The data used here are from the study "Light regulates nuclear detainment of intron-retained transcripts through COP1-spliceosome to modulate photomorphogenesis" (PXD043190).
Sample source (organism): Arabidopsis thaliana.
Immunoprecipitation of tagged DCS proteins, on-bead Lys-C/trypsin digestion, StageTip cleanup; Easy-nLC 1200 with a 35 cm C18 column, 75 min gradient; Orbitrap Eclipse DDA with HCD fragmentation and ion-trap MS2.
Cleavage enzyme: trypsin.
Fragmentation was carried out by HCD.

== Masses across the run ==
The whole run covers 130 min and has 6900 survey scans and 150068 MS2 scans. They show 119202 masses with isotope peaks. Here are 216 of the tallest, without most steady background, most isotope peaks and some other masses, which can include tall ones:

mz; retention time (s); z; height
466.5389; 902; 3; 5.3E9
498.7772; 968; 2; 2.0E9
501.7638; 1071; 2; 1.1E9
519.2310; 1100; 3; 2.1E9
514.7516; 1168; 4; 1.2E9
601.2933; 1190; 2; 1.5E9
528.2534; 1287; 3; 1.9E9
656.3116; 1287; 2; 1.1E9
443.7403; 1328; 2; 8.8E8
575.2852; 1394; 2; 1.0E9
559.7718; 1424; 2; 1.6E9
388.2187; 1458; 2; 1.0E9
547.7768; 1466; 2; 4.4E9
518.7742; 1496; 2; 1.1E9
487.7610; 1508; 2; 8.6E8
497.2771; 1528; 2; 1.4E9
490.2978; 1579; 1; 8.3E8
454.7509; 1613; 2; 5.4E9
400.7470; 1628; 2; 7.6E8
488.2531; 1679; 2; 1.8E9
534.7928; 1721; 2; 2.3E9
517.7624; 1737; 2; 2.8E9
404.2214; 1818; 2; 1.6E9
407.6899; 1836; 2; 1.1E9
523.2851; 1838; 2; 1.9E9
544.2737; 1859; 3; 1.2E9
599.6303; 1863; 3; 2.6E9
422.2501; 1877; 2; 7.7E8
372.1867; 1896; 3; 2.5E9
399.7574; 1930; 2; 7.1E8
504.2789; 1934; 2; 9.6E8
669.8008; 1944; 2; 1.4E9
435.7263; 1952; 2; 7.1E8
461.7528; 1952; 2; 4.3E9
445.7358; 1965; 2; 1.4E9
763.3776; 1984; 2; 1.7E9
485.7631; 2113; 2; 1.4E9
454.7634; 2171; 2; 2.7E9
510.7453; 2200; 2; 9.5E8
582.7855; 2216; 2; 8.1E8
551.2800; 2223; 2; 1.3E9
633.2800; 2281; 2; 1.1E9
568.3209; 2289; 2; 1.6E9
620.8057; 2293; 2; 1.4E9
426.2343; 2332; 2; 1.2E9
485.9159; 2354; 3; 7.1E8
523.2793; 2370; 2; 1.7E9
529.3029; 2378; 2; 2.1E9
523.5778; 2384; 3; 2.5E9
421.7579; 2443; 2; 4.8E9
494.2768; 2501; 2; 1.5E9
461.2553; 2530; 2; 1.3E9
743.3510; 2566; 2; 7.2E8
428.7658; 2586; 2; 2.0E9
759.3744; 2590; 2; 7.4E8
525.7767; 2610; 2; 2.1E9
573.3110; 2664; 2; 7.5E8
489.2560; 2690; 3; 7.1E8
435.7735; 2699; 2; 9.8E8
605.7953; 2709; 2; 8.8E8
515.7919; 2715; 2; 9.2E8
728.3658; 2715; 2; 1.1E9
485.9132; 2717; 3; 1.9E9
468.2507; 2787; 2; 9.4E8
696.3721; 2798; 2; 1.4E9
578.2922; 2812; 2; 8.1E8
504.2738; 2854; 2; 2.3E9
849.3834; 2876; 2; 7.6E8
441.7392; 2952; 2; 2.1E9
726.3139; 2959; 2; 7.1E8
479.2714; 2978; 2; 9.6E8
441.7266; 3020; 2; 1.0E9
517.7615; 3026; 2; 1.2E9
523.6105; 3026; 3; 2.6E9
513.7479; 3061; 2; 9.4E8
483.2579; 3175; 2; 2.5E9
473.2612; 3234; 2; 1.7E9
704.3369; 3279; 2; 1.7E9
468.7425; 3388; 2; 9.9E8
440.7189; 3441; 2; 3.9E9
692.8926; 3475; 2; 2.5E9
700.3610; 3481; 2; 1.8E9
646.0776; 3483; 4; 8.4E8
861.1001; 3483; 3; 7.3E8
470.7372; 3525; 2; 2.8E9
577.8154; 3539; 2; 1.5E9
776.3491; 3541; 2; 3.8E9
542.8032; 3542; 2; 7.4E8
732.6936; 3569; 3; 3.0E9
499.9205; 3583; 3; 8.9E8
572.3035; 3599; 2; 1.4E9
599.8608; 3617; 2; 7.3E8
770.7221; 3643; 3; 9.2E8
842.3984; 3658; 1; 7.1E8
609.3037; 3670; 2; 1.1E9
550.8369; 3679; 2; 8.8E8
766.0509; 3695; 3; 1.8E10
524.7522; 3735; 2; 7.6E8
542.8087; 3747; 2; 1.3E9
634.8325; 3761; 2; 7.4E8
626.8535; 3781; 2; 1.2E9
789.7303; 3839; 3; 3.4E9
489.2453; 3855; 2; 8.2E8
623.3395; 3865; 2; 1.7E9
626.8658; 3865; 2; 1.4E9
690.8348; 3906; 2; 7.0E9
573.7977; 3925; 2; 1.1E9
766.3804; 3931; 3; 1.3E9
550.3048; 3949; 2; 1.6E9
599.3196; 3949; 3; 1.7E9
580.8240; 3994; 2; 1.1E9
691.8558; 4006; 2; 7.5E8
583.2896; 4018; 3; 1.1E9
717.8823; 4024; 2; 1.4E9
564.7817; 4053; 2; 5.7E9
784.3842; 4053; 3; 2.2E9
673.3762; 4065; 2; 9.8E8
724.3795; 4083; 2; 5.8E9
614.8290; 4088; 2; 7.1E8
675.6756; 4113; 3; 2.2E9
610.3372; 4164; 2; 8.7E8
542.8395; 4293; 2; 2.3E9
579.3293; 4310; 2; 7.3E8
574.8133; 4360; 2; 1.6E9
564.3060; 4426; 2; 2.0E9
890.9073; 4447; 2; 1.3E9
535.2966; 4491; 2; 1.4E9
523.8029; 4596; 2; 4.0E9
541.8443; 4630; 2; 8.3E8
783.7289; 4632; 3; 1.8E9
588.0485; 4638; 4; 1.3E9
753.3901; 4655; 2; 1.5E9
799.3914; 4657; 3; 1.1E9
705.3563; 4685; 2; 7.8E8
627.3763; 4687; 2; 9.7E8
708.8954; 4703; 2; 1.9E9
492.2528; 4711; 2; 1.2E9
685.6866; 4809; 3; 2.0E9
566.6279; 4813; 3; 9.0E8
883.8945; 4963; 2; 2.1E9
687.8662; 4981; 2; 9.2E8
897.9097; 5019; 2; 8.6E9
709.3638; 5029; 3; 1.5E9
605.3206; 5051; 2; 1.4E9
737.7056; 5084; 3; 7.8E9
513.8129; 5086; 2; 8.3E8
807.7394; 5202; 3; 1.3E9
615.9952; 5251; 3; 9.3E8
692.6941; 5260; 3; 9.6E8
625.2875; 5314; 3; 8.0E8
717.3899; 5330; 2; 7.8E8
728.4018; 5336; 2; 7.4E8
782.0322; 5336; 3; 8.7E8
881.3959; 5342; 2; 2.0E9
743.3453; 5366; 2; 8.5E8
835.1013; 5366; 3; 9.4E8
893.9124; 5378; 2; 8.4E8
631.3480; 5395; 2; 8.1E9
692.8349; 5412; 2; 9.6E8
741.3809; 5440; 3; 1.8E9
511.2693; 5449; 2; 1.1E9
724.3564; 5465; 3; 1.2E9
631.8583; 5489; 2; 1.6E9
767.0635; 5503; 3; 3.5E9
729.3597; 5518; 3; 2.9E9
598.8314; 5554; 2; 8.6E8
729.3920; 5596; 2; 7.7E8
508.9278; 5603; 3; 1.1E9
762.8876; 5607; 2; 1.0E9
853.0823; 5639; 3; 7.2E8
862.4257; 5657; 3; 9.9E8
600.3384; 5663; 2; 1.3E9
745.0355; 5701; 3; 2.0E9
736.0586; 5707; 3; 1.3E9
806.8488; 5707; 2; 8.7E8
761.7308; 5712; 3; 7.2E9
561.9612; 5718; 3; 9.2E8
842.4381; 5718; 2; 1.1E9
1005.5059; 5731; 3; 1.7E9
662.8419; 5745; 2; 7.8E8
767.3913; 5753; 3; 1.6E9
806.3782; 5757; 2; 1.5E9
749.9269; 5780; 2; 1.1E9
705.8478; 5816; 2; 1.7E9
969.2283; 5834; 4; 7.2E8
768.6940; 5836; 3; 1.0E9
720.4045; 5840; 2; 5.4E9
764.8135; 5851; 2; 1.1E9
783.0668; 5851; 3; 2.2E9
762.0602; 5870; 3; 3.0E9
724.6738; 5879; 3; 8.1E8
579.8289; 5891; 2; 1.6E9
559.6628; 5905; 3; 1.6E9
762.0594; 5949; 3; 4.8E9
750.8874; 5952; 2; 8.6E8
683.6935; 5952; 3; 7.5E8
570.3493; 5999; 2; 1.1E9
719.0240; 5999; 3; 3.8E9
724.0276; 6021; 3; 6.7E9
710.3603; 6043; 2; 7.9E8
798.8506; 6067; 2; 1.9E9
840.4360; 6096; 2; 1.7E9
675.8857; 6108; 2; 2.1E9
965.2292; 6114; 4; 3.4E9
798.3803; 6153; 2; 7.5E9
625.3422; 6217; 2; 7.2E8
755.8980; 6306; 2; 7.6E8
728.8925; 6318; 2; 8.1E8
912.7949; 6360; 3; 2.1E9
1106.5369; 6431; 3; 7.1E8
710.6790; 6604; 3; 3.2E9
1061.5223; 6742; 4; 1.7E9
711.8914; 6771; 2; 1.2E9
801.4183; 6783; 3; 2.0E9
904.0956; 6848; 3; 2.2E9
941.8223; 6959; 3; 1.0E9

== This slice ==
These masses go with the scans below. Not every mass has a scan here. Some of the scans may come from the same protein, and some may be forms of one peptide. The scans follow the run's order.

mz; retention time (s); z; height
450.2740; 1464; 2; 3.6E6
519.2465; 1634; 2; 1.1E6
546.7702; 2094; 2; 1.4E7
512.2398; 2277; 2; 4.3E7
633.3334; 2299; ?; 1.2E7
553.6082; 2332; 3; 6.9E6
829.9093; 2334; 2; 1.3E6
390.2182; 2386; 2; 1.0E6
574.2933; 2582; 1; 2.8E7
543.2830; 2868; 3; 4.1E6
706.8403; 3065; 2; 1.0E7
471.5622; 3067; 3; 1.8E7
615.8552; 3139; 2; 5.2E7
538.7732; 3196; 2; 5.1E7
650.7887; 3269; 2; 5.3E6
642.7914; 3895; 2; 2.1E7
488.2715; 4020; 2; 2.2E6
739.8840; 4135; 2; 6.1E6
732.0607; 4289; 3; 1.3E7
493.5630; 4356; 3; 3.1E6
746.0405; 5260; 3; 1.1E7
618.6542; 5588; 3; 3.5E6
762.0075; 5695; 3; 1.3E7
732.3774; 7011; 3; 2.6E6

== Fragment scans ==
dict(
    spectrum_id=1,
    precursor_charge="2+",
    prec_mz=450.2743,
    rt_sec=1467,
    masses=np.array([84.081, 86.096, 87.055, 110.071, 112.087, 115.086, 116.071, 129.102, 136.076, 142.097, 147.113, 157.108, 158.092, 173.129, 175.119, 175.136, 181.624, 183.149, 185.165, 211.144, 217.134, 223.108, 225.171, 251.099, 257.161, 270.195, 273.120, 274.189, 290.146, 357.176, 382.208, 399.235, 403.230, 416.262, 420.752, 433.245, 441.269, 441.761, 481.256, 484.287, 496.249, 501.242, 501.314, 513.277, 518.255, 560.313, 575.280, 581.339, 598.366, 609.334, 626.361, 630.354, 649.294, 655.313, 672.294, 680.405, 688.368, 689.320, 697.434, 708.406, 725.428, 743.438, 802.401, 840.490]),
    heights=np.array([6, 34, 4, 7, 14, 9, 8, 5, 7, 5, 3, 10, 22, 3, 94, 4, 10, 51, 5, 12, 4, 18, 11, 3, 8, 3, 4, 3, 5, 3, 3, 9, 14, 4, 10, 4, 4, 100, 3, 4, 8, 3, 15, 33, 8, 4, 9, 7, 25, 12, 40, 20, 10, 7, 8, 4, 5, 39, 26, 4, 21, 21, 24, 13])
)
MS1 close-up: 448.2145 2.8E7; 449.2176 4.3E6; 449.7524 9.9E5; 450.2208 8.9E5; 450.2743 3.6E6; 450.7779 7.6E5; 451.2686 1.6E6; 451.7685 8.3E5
Annotated peaks:
  175.119 y1 +R
  274.189 y2 +V
  501.314 y4 +NI
  630.354 y5 +E
  743.438 y6 +L
  270.195 b2 +RL
  399.235 b3 +E
  513.277 b4 +N
  626.361 b5 +I
  725.428 b6 +V
  157.108 y1-H2O
  158.092 y1-NH3
  257.161 y2-NH3
  484.287 y4-NH3
  382.208 b3-NH3
  496.249 b4-NH3
  609.334 b5-NH3
  708.406 b6-NH3
  598.366 a5
  697.434 a6
  441.269 p-H2O 2+
  441.761 p-NH3 2+
  357.176 internal LEN
  86.096 imm. L/I
  87.055 imm. N
  112.087 imm. R-NH3
Sequences that fit:
  RLENIVR (80%)
  RLENLVR (15%)
These differ only by I and L, which have the same mass.
Protein: a variant or close relative of DNA-directed RNA polymerase subunit beta (rpoB, P50546)
Another precursor seems to contribute: PLNGDLDR, 2+, precursor 450.23. Ions: b2 211.144, y2 290.146, y3 403.230, y4 518.255, y5 575.280, y6 689.320, y7 802.401

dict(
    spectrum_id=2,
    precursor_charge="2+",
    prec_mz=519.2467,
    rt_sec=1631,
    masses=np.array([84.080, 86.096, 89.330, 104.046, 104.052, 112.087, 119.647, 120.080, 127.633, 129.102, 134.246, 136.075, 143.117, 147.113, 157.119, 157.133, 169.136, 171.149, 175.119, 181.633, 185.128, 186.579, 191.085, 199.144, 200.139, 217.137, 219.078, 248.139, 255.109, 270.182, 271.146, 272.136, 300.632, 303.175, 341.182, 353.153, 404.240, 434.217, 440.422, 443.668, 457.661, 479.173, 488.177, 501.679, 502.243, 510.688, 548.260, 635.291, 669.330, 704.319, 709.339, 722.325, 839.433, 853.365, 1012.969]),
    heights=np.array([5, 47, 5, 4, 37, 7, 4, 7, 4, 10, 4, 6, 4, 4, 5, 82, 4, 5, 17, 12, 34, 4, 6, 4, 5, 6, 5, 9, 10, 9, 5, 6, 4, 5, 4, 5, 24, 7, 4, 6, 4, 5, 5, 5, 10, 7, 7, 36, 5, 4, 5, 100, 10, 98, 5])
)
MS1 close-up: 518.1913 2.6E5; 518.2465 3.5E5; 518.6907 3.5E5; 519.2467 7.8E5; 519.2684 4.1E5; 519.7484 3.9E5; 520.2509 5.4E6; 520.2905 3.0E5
Annotated peaks:
  175.119 y1 +R
  303.175 y2 +Q
  434.217 y3 +M
  548.260 y4 +N
  635.291 y5 +S
  722.325 y6 +S
  853.365 y7 +M
  185.128 b2 +AL
  704.319 y6-H2O
  353.153 y6-NH3 2+
  157.133 a2
  191.085 internal MS-CO
  219.078 internal MS
  86.096 imm. L/I
  104.052 imm. M
  112.087 imm. R-NH3
Sequences that fit:
  ALMSSNMQR (99%)
Protein: DNA-directed RNA polymerase subunit beta (rpoB, P50546)

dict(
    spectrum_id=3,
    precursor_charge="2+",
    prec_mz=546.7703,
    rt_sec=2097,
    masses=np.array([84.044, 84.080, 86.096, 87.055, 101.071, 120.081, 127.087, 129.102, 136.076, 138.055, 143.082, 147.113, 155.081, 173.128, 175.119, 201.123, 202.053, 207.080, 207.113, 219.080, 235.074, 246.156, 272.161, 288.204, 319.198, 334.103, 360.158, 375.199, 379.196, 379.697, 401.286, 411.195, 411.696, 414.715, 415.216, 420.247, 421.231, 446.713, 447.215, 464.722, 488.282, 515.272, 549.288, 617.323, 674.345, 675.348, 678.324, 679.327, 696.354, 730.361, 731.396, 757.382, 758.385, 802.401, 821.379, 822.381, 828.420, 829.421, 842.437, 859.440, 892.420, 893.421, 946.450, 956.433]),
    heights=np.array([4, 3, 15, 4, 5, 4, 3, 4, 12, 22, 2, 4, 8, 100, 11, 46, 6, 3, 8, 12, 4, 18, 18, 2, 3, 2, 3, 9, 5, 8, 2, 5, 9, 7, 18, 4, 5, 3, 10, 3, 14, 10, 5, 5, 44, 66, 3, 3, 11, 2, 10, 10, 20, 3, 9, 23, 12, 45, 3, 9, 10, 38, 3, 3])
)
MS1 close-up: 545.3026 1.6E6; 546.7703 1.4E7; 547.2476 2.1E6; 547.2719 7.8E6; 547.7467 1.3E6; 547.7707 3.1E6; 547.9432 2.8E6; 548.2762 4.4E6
Annotated peaks:
  175.119 y1 +R
  246.156 y2 +A
  375.199 y3 +E
  488.282 y4 +L
  617.323 y5 +E
  674.345 y6 +G
  821.379 y7 +M(ox)
  411.195 y7 2+
  892.420 y8 +A
  446.713 y8 2+
  201.123 b2 +SL
  272.161 b3 +A
  757.382 y7-CH4SO
  379.196 y7-CH4SO 2+
  828.420 y8-CH4SO
  414.715 y8-CH4SO 2+
  173.128 a2
  84.044 imm. E-H2O
  86.096 imm. L/I
Sequences that fit:
  SLAM(ox)GELEAR (99%)
Protein: ATP-dependent Clp protease ATP-binding subunit CLPT1, chloroplastic (CLPT1, Q93WL3)
Another precursor seems to contribute: M(ox)SYFETATK, 2+, precursor 547.25. Ions: y1 147.113, b2 235.074, y3 319.198, y4 420.247, y5 549.288, y6 696.354, y8 946.450

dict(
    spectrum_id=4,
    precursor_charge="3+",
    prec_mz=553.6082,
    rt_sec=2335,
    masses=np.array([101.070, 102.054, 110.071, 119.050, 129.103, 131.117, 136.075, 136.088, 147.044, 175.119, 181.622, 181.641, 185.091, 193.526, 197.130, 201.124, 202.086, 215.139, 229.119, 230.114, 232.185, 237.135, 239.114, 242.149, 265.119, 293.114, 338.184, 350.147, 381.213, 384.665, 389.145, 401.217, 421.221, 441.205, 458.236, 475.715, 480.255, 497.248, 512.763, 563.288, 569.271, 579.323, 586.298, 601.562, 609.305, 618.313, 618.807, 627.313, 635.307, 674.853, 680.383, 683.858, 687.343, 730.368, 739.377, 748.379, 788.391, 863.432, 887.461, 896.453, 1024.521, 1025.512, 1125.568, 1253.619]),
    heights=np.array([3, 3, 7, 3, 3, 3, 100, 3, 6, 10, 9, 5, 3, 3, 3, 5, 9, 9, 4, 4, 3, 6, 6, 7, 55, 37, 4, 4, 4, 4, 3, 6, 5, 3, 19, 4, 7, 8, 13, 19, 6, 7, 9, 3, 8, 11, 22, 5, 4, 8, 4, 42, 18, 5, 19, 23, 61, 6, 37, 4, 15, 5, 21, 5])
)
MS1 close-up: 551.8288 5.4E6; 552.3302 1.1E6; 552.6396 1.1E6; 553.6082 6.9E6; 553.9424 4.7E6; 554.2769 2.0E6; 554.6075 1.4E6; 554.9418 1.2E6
Annotated peaks:
  175.119 y1 +R
  401.217 y3 +PE
  458.236 y4 +G
  586.298 y5 +Q
  687.343 y6 +T
  788.391 y7 +T
  887.461 y8 +V
  1024.521 y9 +H
  512.763 y9 2+
  1125.568 y10 +T
  563.288 y10 2+
  1253.619 y11 +Q
  627.313 y11 2+
  683.858 y12 2+ +I
  748.379 y13 2+ +E
  293.114 b2 +YE
  635.307 b5 +IQT
  441.205 y4-NH3
  569.271 y5-NH3
  618.313 y11-H2O 2+
  618.807 y11-NH3 2+
  674.853 y12-H2O 2+
  739.377 y13-H2O 2+
  265.119 a2
  201.124 internal VT
  230.114 internal QT
  237.135 internal HV
  239.114 internal TH
  242.149 internal IQ
  338.184 internal THV
  480.255 internal IQTH
  101.070 imm. Q
  102.054 imm. E
  110.071 imm. H
  136.075 imm. Y
Sequences that fit:
  YEIQTHVTTQGPER (99%)
Protein: DNA-directed RNA polymerase subunit beta (rpoB, P50546)

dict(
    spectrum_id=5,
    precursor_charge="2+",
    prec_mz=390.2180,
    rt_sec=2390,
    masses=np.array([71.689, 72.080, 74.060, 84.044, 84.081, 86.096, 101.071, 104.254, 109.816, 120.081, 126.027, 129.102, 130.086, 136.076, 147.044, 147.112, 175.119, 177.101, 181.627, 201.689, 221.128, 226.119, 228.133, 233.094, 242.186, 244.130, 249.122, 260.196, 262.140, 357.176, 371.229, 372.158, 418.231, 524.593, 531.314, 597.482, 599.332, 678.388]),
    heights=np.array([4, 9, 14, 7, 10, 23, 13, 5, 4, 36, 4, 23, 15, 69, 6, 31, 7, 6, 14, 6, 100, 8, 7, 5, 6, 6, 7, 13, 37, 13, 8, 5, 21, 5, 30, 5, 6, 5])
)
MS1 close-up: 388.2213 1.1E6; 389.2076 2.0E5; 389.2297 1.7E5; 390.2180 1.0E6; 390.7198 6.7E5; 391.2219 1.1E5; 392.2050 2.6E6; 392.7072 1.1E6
Annotated peaks:
  147.112 y1 +K
  262.140 y2 +D
  418.231 y4 +GV
  531.314 y5 +L
  678.388 y6 +F
  249.122 b2 +TF
  129.102 y1-H2O
  130.086 y1-NH3
  244.130 y2-H2O
  74.060 a1
  221.128 a2
  72.080 imm. V
  84.081 imm. K-NH3
  86.096 imm. L/I
  120.081 imm. F
Sequences that fit:
  TFLGVDK (85%)
Protein: Glycerol-3-phosphate 2-O-acyltransferase 6 (GPAT6, O80437)

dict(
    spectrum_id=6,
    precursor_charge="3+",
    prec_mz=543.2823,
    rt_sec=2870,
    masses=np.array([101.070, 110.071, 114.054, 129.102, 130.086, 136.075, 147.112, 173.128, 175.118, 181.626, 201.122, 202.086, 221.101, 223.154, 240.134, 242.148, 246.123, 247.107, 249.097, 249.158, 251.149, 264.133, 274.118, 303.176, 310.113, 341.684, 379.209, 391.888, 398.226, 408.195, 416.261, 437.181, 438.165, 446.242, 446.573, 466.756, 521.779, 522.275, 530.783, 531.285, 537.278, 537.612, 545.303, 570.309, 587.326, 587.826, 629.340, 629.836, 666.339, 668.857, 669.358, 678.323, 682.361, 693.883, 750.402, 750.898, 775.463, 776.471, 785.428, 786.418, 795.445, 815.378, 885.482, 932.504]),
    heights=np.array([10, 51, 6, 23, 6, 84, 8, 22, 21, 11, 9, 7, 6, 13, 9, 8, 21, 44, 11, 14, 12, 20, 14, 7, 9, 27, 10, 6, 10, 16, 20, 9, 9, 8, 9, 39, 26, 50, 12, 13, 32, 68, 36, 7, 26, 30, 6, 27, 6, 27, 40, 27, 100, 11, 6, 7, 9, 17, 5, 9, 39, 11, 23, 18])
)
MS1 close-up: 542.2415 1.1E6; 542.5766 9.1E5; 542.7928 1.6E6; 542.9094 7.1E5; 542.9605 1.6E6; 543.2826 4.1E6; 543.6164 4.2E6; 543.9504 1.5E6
Annotated peaks:
  175.118 y1 +R
  303.176 y2 +Q
  416.261 y3 +L
  545.303 y4 +E
  682.361 y5 +H
  341.684 y5 2+
  795.445 y6 +I
  398.226 y6 2+
  932.504 y7 +H
  466.756 y7 2+
  530.783 y8 2+ +Q
  587.326 y9 2+ +L
  391.888 y9 3+
  668.857 y10 2+ +Y
  446.242 y10 3+
  521.779 y8-H2O 2+
  522.275 y8-NH3 2+
  274.118 b2-H2O
  437.181 b3-H2O
  438.165 b3-NH3
  678.323 b5-H2O
  815.378 b6-H2O
  408.195 b6-H2O 2+
  101.070 a1
  264.133 a2
  537.278 p-H2O 3+
  223.154 internal HI-CO
  242.148 internal LQ
  251.149 internal HI
  379.209 internal LQH
  110.071 imm. H
  136.075 imm. Y
  446.573 y10 3+ isotope
  531.285 y8 2+ isotope
  587.826 y9 2+ isotope
  669.358 y10 2+ isotope
Sequences that fit:
  QYYLQHIHELQR (99%)
Protein: 26S proteasome regulatory subunit 8 homolog A (RPT6A, Q9C5U3)

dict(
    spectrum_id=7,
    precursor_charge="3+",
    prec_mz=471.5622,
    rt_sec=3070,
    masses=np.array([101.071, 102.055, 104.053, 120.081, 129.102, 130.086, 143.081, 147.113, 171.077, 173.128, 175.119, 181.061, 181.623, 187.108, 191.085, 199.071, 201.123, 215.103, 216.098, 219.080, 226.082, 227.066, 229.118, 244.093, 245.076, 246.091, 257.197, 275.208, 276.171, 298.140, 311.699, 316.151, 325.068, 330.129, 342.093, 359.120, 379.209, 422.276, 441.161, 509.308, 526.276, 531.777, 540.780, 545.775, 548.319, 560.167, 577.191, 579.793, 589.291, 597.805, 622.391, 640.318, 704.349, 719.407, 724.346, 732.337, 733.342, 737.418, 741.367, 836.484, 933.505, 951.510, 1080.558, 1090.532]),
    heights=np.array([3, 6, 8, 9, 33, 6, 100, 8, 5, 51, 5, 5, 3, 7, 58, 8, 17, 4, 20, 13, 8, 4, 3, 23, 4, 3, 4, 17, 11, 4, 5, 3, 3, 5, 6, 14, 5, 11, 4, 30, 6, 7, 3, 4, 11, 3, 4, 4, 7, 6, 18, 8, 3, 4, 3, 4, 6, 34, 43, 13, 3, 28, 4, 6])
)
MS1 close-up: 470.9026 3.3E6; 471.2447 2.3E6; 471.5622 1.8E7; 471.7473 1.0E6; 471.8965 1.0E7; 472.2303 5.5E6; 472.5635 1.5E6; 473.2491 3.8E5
Annotated peaks:
  147.113 y1 +K
  275.208 y2 +K
  422.276 y3 +F
  509.308 y4 +S
  622.391 y5 +L
  311.699 y5 2+
  737.418 y6 +D
  836.484 y7 +V
  951.510 y8 +D
  1080.558 y9 +E
  540.780 y9 2+
  597.805 y10 2+ +N
  219.080 b2 +SM
  577.191 b5 +NED
  129.102 y1-H2O
  130.086 y1-NH3
  257.197 y2-H2O
  719.407 y6-H2O
  933.505 y8-H2O
  531.777 y9-H2O 2+
  589.291 y10-NH3 2+
  560.167 b5-NH3
  191.085 a2
  298.140 internal DLS-H2O
  316.151 internal DLS
  330.129 internal DVD
  359.120 internal NED
  102.055 imm. E
  104.053 imm. M
  120.081 imm. F
Sequences that fit:
  SMNEDVDLSFKK (99%)
Protein: ATP-dependent Clp protease ATP-binding subunit CLPT1, chloroplastic (CLPT1, Q93WL3)

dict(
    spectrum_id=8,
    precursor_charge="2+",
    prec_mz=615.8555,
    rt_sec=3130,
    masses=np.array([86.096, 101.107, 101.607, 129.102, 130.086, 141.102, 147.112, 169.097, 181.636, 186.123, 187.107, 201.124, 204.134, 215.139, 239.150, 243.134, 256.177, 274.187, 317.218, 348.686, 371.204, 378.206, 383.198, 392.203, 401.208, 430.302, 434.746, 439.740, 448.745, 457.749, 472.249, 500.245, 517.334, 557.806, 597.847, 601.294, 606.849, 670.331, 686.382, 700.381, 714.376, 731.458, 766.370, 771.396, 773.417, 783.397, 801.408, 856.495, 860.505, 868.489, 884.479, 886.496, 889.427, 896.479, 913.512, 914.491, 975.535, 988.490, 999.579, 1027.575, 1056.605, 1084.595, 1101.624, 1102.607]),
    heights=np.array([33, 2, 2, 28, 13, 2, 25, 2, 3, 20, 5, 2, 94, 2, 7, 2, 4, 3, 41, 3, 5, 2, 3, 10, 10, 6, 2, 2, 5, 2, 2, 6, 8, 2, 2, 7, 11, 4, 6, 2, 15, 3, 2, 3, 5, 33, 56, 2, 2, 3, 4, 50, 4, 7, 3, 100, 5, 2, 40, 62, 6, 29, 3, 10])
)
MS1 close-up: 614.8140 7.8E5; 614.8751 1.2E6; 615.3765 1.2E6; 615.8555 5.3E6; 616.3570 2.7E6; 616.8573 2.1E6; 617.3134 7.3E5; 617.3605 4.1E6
Annotated peaks:
  147.112 y1 +K
  204.134 y2 +G
  317.218 y3 +L
  430.302 y4 +L
  517.334 y5 +S
  731.458 y7 +TL
  860.505 y8 +E
  975.535 y9 +D
  256.177 b2 +VR
  371.204 b3 +D
  500.245 b4 +E
  601.294 b5 +T
  714.376 b6 +L
  801.408 b7 +S
  401.208 b7 2+
  914.491 b8 +L
  457.749 b8 2+
  1027.575 b9 +L
  1084.595 b10 +G
  129.102 y1-H2O
  130.086 y1-NH3
  186.123 y2-H2O
  187.107 y2-NH3
  557.806 y10-NH3 2+
  239.150 b2-NH3
  348.686 b6-H2O 2+
  783.397 b7-H2O
  392.203 b7-H2O 2+
  896.479 b8-H2O
  448.745 b8-H2O 2+
  472.249 a4
  686.382 a6
  773.417 a7
  886.496 a8
  999.579 a9
  1056.605 a10
  606.849 p-H2O 2+
  201.124 internal LS
  215.139 internal TL
  86.096 imm. L/I
  101.107 imm. K
Sequences that fit:
  VRDETLSLLGK (99%)
Protein: ATP-dependent Clp protease ATP-binding subunit CLPT1, chloroplastic (CLPT1, Q93WL3)

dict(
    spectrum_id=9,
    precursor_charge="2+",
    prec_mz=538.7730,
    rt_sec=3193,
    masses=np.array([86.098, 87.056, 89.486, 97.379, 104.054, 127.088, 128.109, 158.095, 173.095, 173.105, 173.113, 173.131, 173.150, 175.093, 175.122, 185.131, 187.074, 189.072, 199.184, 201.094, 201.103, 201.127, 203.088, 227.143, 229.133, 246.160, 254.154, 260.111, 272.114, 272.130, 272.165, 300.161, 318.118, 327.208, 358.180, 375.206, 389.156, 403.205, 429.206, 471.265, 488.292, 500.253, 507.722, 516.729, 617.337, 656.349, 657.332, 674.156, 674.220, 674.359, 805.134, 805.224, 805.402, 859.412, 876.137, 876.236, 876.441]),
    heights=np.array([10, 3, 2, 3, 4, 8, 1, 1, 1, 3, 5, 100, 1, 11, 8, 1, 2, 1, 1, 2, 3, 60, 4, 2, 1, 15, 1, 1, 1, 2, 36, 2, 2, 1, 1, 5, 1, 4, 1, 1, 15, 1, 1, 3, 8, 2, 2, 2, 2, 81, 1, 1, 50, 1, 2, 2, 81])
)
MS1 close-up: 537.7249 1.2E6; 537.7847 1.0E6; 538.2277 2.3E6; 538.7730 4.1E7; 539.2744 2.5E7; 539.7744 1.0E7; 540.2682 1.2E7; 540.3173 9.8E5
Against scan 3, this peptide measures about 15.99 Da lighter. Shared peaks include scan 3's b2, b3, y1, y2, y3, y4, y5 and y6. Shifted by that mass: that scan's y7 to 805.402, y8 to 876.441.
Annotated peaks:
  175.122 y1 +R
  246.160 y2 +A
  375.206 y3 +E
  488.292 y4 +L
  617.337 y5 +E
  674.359 y6 +G
  805.402 y7 +M
  876.441 y8 +A
  201.127 b2 +SL
  272.165 b3 +A
  403.205 b4 +M
  158.095 y1-NH3
  229.133 y2-NH3
  358.180 y3-NH3
  471.265 y4-NH3
  656.349 y6-H2O
  657.332 y6-NH3
  859.412 y8-NH3
  254.154 b3-H2O
  173.131 a2
  175.093 internal AM-CO
  185.131 internal LA
  187.074 internal GE
  189.072 internal MG
  203.088 internal AM
  260.111 internal AMG
  300.161 internal GEL
  318.118 internal MGE
  389.156 internal AMGE
  429.206 internal GELE
  86.098 imm. L/I
  104.054 imm. M
Sequences that fit:
  SLAMGELEAR (99%)
Protein: ATP-dependent Clp protease ATP-binding subunit CLPT1, chloroplastic (CLPT1, Q93WL3)

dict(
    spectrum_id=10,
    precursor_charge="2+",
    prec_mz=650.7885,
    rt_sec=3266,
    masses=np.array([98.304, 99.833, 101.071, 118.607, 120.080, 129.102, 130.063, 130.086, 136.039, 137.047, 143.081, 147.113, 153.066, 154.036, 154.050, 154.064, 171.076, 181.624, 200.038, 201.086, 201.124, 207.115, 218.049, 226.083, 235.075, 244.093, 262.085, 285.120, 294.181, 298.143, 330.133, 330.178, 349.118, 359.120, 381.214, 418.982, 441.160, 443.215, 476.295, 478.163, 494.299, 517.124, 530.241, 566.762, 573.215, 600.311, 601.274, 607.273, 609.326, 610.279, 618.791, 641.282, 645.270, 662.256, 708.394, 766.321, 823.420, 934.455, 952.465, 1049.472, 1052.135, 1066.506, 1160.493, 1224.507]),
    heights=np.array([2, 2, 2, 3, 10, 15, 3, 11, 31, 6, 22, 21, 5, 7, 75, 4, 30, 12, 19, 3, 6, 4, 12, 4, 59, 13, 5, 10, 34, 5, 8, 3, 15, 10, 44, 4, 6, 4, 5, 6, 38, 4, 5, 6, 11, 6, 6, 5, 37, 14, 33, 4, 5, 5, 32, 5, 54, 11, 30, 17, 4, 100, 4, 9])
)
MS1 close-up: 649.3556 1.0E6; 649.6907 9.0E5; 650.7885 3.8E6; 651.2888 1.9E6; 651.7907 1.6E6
Annotated peaks:
  147.113 y1 +K
  294.181 y2 +F
  381.214 y3 +S
  494.299 y4 +L
  609.326 y5 +D
  708.394 y6 +V
  823.420 y7 +D
  952.465 y8 +E
  1066.506 y9 +N
  607.273 y10 2+ +M(ox)
  235.075 b2 +SM(ox)
  349.118 b3 +N
  478.163 b4 +E
  129.102 y1-H2O
  130.086 y1-NH3
  476.295 y4-H2O
  934.455 y8-H2O
  1049.472 y9-NH3
  171.076 b2-CH4SO
  285.120 b3-CH4SO
  618.791 p-CH4SO 2+
  201.124 internal LS
  226.083 internal NE-H2O
  244.093 internal NE
  262.085 internal M(ox)N
  330.133 internal DVD
  359.120 internal NED
  443.215 internal DVDL
  120.080 imm. F
Sequences that fit:
  SM(ox)NEDVDLSFK (99%)
Protein: ATP-dependent Clp protease ATP-binding subunit CLPT1, chloroplastic (CLPT1, Q93WL3)

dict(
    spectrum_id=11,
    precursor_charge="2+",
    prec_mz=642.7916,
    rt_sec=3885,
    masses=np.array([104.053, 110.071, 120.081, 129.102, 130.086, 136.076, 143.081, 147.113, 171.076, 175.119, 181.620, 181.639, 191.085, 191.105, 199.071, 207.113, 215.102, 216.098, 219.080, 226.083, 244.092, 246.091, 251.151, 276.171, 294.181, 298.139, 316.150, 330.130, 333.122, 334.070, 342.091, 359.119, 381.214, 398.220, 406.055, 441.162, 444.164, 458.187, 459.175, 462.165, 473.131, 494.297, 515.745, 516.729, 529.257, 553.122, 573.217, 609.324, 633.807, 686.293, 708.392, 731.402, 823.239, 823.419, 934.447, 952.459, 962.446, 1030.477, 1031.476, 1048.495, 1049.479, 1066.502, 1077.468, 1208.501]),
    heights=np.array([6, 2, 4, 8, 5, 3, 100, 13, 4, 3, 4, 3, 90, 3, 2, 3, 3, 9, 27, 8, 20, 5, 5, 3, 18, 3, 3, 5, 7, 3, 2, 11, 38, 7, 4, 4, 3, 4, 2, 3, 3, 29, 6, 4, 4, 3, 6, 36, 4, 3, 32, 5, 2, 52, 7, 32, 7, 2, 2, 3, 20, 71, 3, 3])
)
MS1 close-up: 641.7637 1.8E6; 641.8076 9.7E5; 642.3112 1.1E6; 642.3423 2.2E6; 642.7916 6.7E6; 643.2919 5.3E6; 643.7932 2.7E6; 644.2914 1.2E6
Against scan 10, this peptide measures about 15.99 Da lighter. Recurring here: scan 10's y2, y3, y4, y5, y6, y7, y8 and y9. Moved by the same mass: scan 10's b2 to 219.080, b3 to 333.122, b4 to 462.165.
Annotated peaks:
  147.113 y1 +K
  294.181 y2 +F
  381.214 y3 +S
  494.297 y4 +L
  609.324 y5 +D
  708.392 y6 +V
  823.419 y7 +D
  952.459 y8 +E
  1066.502 y9 +N
  219.080 b2 +SM
  333.122 b3 +N
  462.165 b4 +E
  129.102 y1-H2O
  130.086 y1-NH3
  276.171 y2-H2O
  934.447 y8-H2O
  1048.495 y9-H2O
  1049.479 y9-NH3
  191.085 a2
  215.102 internal DV
  216.098 internal NE-CO
  226.083 internal NE-H2O
  244.092 internal NE
  246.091 internal MN
  298.139 internal DLS-H2O
  316.150 internal DLS
  330.130 internal DVD
  359.119 internal NED
  458.187 internal NEDV
  459.175 internal EDVD
  104.053 imm. M
  120.081 imm. F
Sequences that fit:
  SMNEDVDLSFK (99%)
Protein: ATP-dependent Clp protease ATP-binding subunit CLPT1, chloroplastic (CLPT1, Q93WL3)

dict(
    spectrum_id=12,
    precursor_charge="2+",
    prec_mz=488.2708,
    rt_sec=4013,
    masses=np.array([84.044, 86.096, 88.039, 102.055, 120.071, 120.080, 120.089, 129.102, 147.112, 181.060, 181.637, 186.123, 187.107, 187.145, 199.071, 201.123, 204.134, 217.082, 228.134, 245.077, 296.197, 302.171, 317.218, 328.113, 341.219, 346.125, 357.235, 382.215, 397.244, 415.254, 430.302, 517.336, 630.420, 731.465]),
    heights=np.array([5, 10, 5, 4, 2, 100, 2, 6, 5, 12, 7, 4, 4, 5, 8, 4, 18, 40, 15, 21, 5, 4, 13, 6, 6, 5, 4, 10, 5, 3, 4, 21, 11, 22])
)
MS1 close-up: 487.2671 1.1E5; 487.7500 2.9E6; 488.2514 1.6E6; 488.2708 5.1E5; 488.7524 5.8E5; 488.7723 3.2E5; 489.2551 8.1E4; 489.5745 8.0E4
Relative to scan 8, the neutral mass is about 255.17 Da lighter. Recurring here: scan 8's y1, y2, y3, y4, y5 and y7. Moved by the same mass: scan 8's b4 to 245.077 (b2 here), b5 to 346.125 (b3 here).
Annotated peaks:
  147.112 y1 +K
  204.134 y2 +G
  317.218 y3 +L
  430.302 y4 +L
  517.336 y5 +S
  630.420 y6 +L
  731.465 y7 +T
  245.077 b2 +DE
  346.125 b3 +T
  129.102 y1-H2O
  186.123 y2-H2O
  187.107 y2-NH3
  357.235 y7-H2O 2+
  328.113 b3-H2O
  88.039 a1
  217.082 a2
  201.123 internal LS
  302.171 internal TLS
  415.254 internal TLSL
  84.044 imm. E-H2O
  86.096 imm. L/I
  102.055 imm. E
Sequences that fit:
  DETLSLLGK (99%)
Protein: ATP-dependent Clp protease ATP-binding subunit CLPT1, chloroplastic (CLPT1, Q93WL3)

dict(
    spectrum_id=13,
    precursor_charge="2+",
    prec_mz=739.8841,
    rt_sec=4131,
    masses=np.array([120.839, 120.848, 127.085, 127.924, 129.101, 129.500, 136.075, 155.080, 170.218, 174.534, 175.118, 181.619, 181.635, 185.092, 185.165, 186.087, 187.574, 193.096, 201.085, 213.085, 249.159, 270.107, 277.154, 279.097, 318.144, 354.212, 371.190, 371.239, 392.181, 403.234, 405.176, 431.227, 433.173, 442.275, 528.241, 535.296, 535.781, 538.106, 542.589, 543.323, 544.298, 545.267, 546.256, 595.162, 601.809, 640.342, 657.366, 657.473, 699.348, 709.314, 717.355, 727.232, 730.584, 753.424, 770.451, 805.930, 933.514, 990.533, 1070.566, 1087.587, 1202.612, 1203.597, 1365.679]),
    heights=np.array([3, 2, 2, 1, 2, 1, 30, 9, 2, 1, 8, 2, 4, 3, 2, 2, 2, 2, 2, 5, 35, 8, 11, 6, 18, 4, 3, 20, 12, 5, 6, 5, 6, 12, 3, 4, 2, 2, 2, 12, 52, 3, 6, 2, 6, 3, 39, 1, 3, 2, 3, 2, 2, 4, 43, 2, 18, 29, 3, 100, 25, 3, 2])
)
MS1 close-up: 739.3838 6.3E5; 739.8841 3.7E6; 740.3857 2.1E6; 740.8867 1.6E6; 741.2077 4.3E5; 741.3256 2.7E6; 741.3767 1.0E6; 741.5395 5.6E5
Annotated peaks:
  175.118 y1 +R
  371.239 y3 +PV
  442.275 y4 +A
  543.323 y5 +T
  657.366 y6 +N
  770.451 y7 +L
  933.514 y8 +Y
  990.533 y9 +G
  1087.587 y10 +P
  544.298 y10 2+
  1202.612 y11 +D
  601.809 y11 2+
  1365.679 y12 +Y
  277.154 b2 +LY
  392.181 b3 +D
  546.256 b5 +PG
  709.314 b6 +Y
  354.212 y3-NH3
  640.342 y6-NH3
  753.424 y7-NH3
  1070.566 y10-NH3
  535.296 y10-H2O 2+
  535.781 y10-NH3 2+
  528.241 b5-H2O
  249.159 a2
  127.085 internal PG-CO
  155.080 internal PG
  185.092 internal DP-CO
  213.085 internal DP
  270.107 internal DPG
  279.097 internal YD
  318.144 internal PGY
  431.227 internal PGYL
  433.173 internal YDPG
  545.267 internal PGYLN
  136.075 imm. Y
Sequences that fit:
  LYDPGYLNTAPVR (99%)
Protein: Citrate synthase 2, peroxisomal (CSY2, Q9LXS6) (or a close relative)

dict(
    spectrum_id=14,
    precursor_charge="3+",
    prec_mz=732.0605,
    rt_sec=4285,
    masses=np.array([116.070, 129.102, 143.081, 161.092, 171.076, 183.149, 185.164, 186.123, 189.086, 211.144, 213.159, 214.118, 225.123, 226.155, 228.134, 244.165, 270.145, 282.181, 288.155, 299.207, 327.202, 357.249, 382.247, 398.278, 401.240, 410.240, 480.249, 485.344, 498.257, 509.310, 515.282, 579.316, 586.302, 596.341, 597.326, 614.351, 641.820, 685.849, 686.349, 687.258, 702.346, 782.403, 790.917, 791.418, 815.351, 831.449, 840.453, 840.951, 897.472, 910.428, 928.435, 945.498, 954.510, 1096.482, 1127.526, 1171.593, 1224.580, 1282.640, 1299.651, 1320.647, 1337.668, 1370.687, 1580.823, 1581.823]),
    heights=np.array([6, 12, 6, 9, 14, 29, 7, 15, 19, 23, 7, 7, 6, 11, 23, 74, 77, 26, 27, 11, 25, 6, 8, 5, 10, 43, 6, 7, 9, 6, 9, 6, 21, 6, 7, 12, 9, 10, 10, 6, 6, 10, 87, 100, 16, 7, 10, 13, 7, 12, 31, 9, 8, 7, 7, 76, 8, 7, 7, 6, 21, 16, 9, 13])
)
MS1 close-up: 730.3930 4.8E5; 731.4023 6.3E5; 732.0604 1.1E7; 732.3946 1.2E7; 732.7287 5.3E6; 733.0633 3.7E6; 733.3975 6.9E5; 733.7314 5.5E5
Annotated peaks:
  244.165 y2 +PK
  357.249 y3 +I
  485.344 y4 +K
  831.449 y8
  945.498 y9 +N
  1171.593 y11 +PE
  586.302 y11 2+
  1299.651 y12 +Q
  1370.687 y13 +A
  685.849 y13 2+
  1580.823 y15 +PI
  790.917 y15 2+
  840.453 y16 2+ +V
  897.472 y17 2+ +N
  189.086 b2 +ST
  288.155 b3 +V
  401.240 b4 +L
  515.282 b5 +N
  614.351 b6 +V
  129.102 y1-H2O
  226.155 y2-H2O
  641.820 y12-NH3 2+
  782.403 y15-NH3 2+
  171.076 b2-H2O
  270.145 b3-H2O
  498.257 b5-NH3
  596.341 b6-H2O
  597.326 b6-NH3
  161.092 a2
  183.149 internal PI-CO
  185.164 internal VL-CO
  186.123 internal NV-CO
  211.144 internal PI
  213.159 internal VL
  214.118 internal NV
  228.134 internal LN
  282.181 internal PIA
  327.202 internal VLN
  410.240 internal PIAQ
  686.349 y13 2+ isotope
  791.418 y15 2+ isotope
  840.951 y16 2+ isotope
  1581.823 y15 isotope
Sequences that fit:
  STVLNVPIAQPENGSSDKIPK (99%)
Protein: ATP-dependent Clp protease ATP-binding subunit CLPT1, chloroplastic (CLPT1, Q93WL3)

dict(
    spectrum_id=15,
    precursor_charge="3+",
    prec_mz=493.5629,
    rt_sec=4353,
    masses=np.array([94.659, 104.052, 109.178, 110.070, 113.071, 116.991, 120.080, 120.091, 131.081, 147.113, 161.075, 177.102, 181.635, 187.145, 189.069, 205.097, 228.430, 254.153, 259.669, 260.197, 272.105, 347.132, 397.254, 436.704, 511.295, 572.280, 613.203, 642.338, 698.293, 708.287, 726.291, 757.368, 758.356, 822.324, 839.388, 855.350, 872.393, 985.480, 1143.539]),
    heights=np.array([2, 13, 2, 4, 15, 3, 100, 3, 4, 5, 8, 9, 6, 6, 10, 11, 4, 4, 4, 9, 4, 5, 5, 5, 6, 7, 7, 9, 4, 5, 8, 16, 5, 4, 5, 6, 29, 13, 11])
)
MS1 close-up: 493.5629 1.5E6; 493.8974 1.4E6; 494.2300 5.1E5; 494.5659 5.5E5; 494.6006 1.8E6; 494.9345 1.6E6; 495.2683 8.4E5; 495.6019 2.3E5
Annotated peaks:
  147.113 y1 +K
  260.197 y2 +L
  397.254 y3 +H
  511.295 y4 +N
  642.338 y5 +M
  757.368 y6 +D
  872.393 y7 +D
  436.704 y7 2+
  985.480 y8 +L
  1143.539 y10 +GT
  572.280 y10 2+
  205.097 b2 +FG
  177.102 a2
  161.075 internal GM-CO
  189.069 internal GM
  104.052 imm. M
  110.070 imm. H
  120.080 imm. F
Sequences that fit:
  FGMGTLDDMNHLK (99%)
Protein: DNA-directed RNA polymerase subunit beta (rpoB, P50546)

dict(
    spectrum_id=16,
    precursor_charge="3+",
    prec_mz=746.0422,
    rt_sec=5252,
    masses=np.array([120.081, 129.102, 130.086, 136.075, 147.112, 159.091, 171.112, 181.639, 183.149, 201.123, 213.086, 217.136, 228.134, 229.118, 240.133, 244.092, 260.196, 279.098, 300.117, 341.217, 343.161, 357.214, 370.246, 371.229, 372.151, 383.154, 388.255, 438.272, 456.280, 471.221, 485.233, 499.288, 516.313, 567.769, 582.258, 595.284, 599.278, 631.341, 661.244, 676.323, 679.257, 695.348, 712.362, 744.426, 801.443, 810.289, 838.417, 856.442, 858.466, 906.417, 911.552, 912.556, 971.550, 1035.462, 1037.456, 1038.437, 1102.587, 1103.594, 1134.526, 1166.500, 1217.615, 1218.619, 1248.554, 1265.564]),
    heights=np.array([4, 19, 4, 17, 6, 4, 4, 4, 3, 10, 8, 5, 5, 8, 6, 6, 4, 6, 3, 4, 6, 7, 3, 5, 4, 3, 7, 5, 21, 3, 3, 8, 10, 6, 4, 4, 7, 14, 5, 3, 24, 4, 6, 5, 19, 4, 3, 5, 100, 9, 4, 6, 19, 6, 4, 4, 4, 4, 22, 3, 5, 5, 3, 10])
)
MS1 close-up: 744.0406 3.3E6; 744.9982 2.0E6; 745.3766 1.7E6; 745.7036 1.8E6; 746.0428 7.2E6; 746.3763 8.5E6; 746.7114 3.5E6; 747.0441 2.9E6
Annotated peaks:
  147.112 y1 +K
  260.196 y2 +I
  388.255 y3 +Q
  516.313 y4 +Q
  631.341 y5 +D
  744.426 y6 +L
  801.443 y7 +G
  858.466 y8 +G
  971.550 y9 +I
  1102.587 y10 +M
  1217.615 y11 +D
  229.118 b2 +VE
  357.214 b3 +K
  456.280 b4 +V
  856.442 b8
  1134.526 b10 +YD
  567.769 b10 2+
  1265.564 b11 +M
  129.102 y1-H2O
  130.086 y1-NH3
  370.246 y3-H2O
  371.229 y3-NH3
  499.288 y4-NH3
  438.272 b4-H2O
  1248.554 b11-NH3
  201.123 a2
  171.112 internal IG
  213.086 internal PD
  228.134 internal IGG
  244.092 internal DQ
  279.098 internal YD
  300.117 internal PDS
  341.217 internal IGGL
  343.161 internal GGLD
  372.151 internal DQQ
  485.233 internal LDQQ
  679.257 internal PDSTYD
  136.075 imm. Y
  1103.594 y10 isotope
  1218.619 y11 isotope
Sequences that fit:
  VEKVPDSTYDMIGGLDQQIK (99%)
Protein: 26S proteasome regulatory subunit 8 homolog A (RPT6A, Q9C5U3) (or a close relative)

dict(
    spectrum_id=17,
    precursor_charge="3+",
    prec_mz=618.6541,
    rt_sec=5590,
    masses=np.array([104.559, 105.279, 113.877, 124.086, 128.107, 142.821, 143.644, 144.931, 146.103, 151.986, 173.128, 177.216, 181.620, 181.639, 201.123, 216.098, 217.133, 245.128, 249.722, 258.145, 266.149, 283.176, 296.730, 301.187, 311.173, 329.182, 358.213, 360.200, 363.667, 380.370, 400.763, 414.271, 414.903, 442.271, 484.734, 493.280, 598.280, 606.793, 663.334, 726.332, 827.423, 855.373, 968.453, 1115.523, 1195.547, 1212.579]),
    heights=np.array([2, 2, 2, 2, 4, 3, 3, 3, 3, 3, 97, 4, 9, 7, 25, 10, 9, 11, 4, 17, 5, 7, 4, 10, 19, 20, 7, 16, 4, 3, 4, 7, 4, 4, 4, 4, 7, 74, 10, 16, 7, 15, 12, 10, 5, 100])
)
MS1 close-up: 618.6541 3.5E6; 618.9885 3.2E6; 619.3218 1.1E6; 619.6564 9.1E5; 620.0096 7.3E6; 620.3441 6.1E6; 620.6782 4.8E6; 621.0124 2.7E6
Annotated peaks:
  360.200 y3 +ANR
  726.332 y6 +HND
  363.667 y6 2+
  855.373 y7 +E
  968.453 y8 +I
  484.734 y8 2+
  1115.523 y9 +F
  1212.579 y10 +P
  606.793 y10 2+
  663.334 y11 2+ +I
  827.423 y15 2+
  201.123 b2 +SI
  258.145 b3 +G
  329.182 b4 +A
  1195.547 y10-NH3
  598.280 y10-NH3 2+
  311.173 b4-H2O
  173.128 a2
  301.187 a4
  216.098 internal GAS
  217.133 internal PF-CO
  245.128 internal PF
  358.213 internal IPF
Sequences that fit:
  SIGASLIPFIEHNDANR (99%)
Protein: DNA-directed RNA polymerase subunit beta (rpoB, P50546)

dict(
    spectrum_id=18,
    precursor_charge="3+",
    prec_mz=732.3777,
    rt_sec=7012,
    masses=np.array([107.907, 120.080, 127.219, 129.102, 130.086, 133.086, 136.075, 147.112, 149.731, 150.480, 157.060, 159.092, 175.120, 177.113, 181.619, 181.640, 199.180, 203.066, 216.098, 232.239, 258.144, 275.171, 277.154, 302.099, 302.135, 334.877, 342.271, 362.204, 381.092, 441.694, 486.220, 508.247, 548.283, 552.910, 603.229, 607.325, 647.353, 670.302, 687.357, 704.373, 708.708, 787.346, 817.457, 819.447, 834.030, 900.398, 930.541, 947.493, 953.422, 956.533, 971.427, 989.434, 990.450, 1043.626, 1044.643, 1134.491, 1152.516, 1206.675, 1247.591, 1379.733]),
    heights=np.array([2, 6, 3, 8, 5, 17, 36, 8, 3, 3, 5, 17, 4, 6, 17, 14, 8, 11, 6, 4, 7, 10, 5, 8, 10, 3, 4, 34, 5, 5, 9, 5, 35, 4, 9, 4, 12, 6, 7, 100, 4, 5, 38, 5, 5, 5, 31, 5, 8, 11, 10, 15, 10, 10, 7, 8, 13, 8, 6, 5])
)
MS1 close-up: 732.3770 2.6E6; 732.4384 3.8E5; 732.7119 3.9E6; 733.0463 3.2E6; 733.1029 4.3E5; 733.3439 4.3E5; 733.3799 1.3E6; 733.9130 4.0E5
Annotated peaks:
  147.112 y1 +K
  275.171 y2 +Q
  362.204 y3 +S
  548.283 y4 +W
  647.353 y5 +V
  704.373 y6 +G
  817.457 y7 +L
  930.541 y8 +L
  1043.626 y9 +L
  1206.675 y10 +Y
  947.493 y17 2+
  203.066 b2 +SD
  302.135 b3 +V
  603.229 b6 +DGE
  989.434 b10
  1152.516 b11 +Y
  129.102 y1-H2O
  130.086 y1-NH3
  258.144 y2-NH3
  687.357 y6-NH3
  900.398 b9-H2O
  971.427 b10-H2O
  1134.491 b11-H2O
  1247.591 b12-H2O
  216.098 internal SQ
  277.154 internal YL
  302.099 internal DGE
  136.075 imm. Y
  159.092 imm. W
Sequences that fit:
  SDVDGELTTAYLLLGVWSQK (99%)
Protein: ATP-dependent Clp protease ATP-binding subunit CLPT1, chloroplastic (CLPT1, Q93WL3)

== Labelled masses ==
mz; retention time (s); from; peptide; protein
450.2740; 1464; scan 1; RLENIVR (I or L uncertain); a variant or close relative of rpoB
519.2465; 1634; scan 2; ALMSSNMQR; rpoB
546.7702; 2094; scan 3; SLAM(ox)GELEAR; CLPT1
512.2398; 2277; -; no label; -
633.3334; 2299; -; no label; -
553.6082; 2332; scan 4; YEIQTHVTTQGPER; rpoB
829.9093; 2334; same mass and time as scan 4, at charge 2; YEIQTHVTTQGPER; rpoB
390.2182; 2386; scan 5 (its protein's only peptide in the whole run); TFLGVDK; GPAT6 (rests on one peptide)
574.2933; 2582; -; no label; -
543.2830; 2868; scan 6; QYYLQHIHELQR; RPT6A
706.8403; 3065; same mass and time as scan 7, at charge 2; SMNEDVDLSFKK; CLPT1
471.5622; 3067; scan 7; SMNEDVDLSFKK; CLPT1
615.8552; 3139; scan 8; VRDETLSLLGK; CLPT1
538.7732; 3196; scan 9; SLAMGELEAR; CLPT1
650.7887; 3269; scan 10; SM(ox)NEDVDLSFK; CLPT1
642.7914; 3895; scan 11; SMNEDVDLSFK; CLPT1
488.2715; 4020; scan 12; DETLSLLGK; CLPT1
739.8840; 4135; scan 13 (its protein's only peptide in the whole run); LYDPGYLNTAPVR; CSY2 (or a close relative) (rests on one peptide)
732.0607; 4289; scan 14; STVLNVPIAQPENGSSDKIPK; CLPT1
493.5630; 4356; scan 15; FGMGTLDDMNHLK; rpoB
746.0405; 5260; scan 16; VEKVPDSTYDMIGGLDQQIK; RPT6A (or a close relative)
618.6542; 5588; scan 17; SIGASLIPFIEHNDANR; rpoB
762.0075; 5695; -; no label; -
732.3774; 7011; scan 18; SDVDGELTTAYLLLGVWSQK; CLPT1

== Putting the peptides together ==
- Scans 1, 2, 4, 15 and 17: 5 peptides of DNA-directed RNA polymerase subunit beta (rpoB, P50546) or of its close relatives.
- Scans 3, 7, 8, 9, 10, 11, 12, 14 and 18: 7 peptides of ATP-dependent Clp protease ATP-binding subunit CLPT1, chloroplastic (CLPT1, Q93WL3). These scans cover residues 65-85, 93-102, 140-150, 181-200 and 224-235 of its 238 residues.
- Scans 6 and 16: 2 peptides of 26S proteasome regulatory subunit 8 homolog A (RPT6A, Q9C5U3). These scans cover residues 34-45 and 152-171 of its 419 residues. 1 of the peptides could also come from a close relative.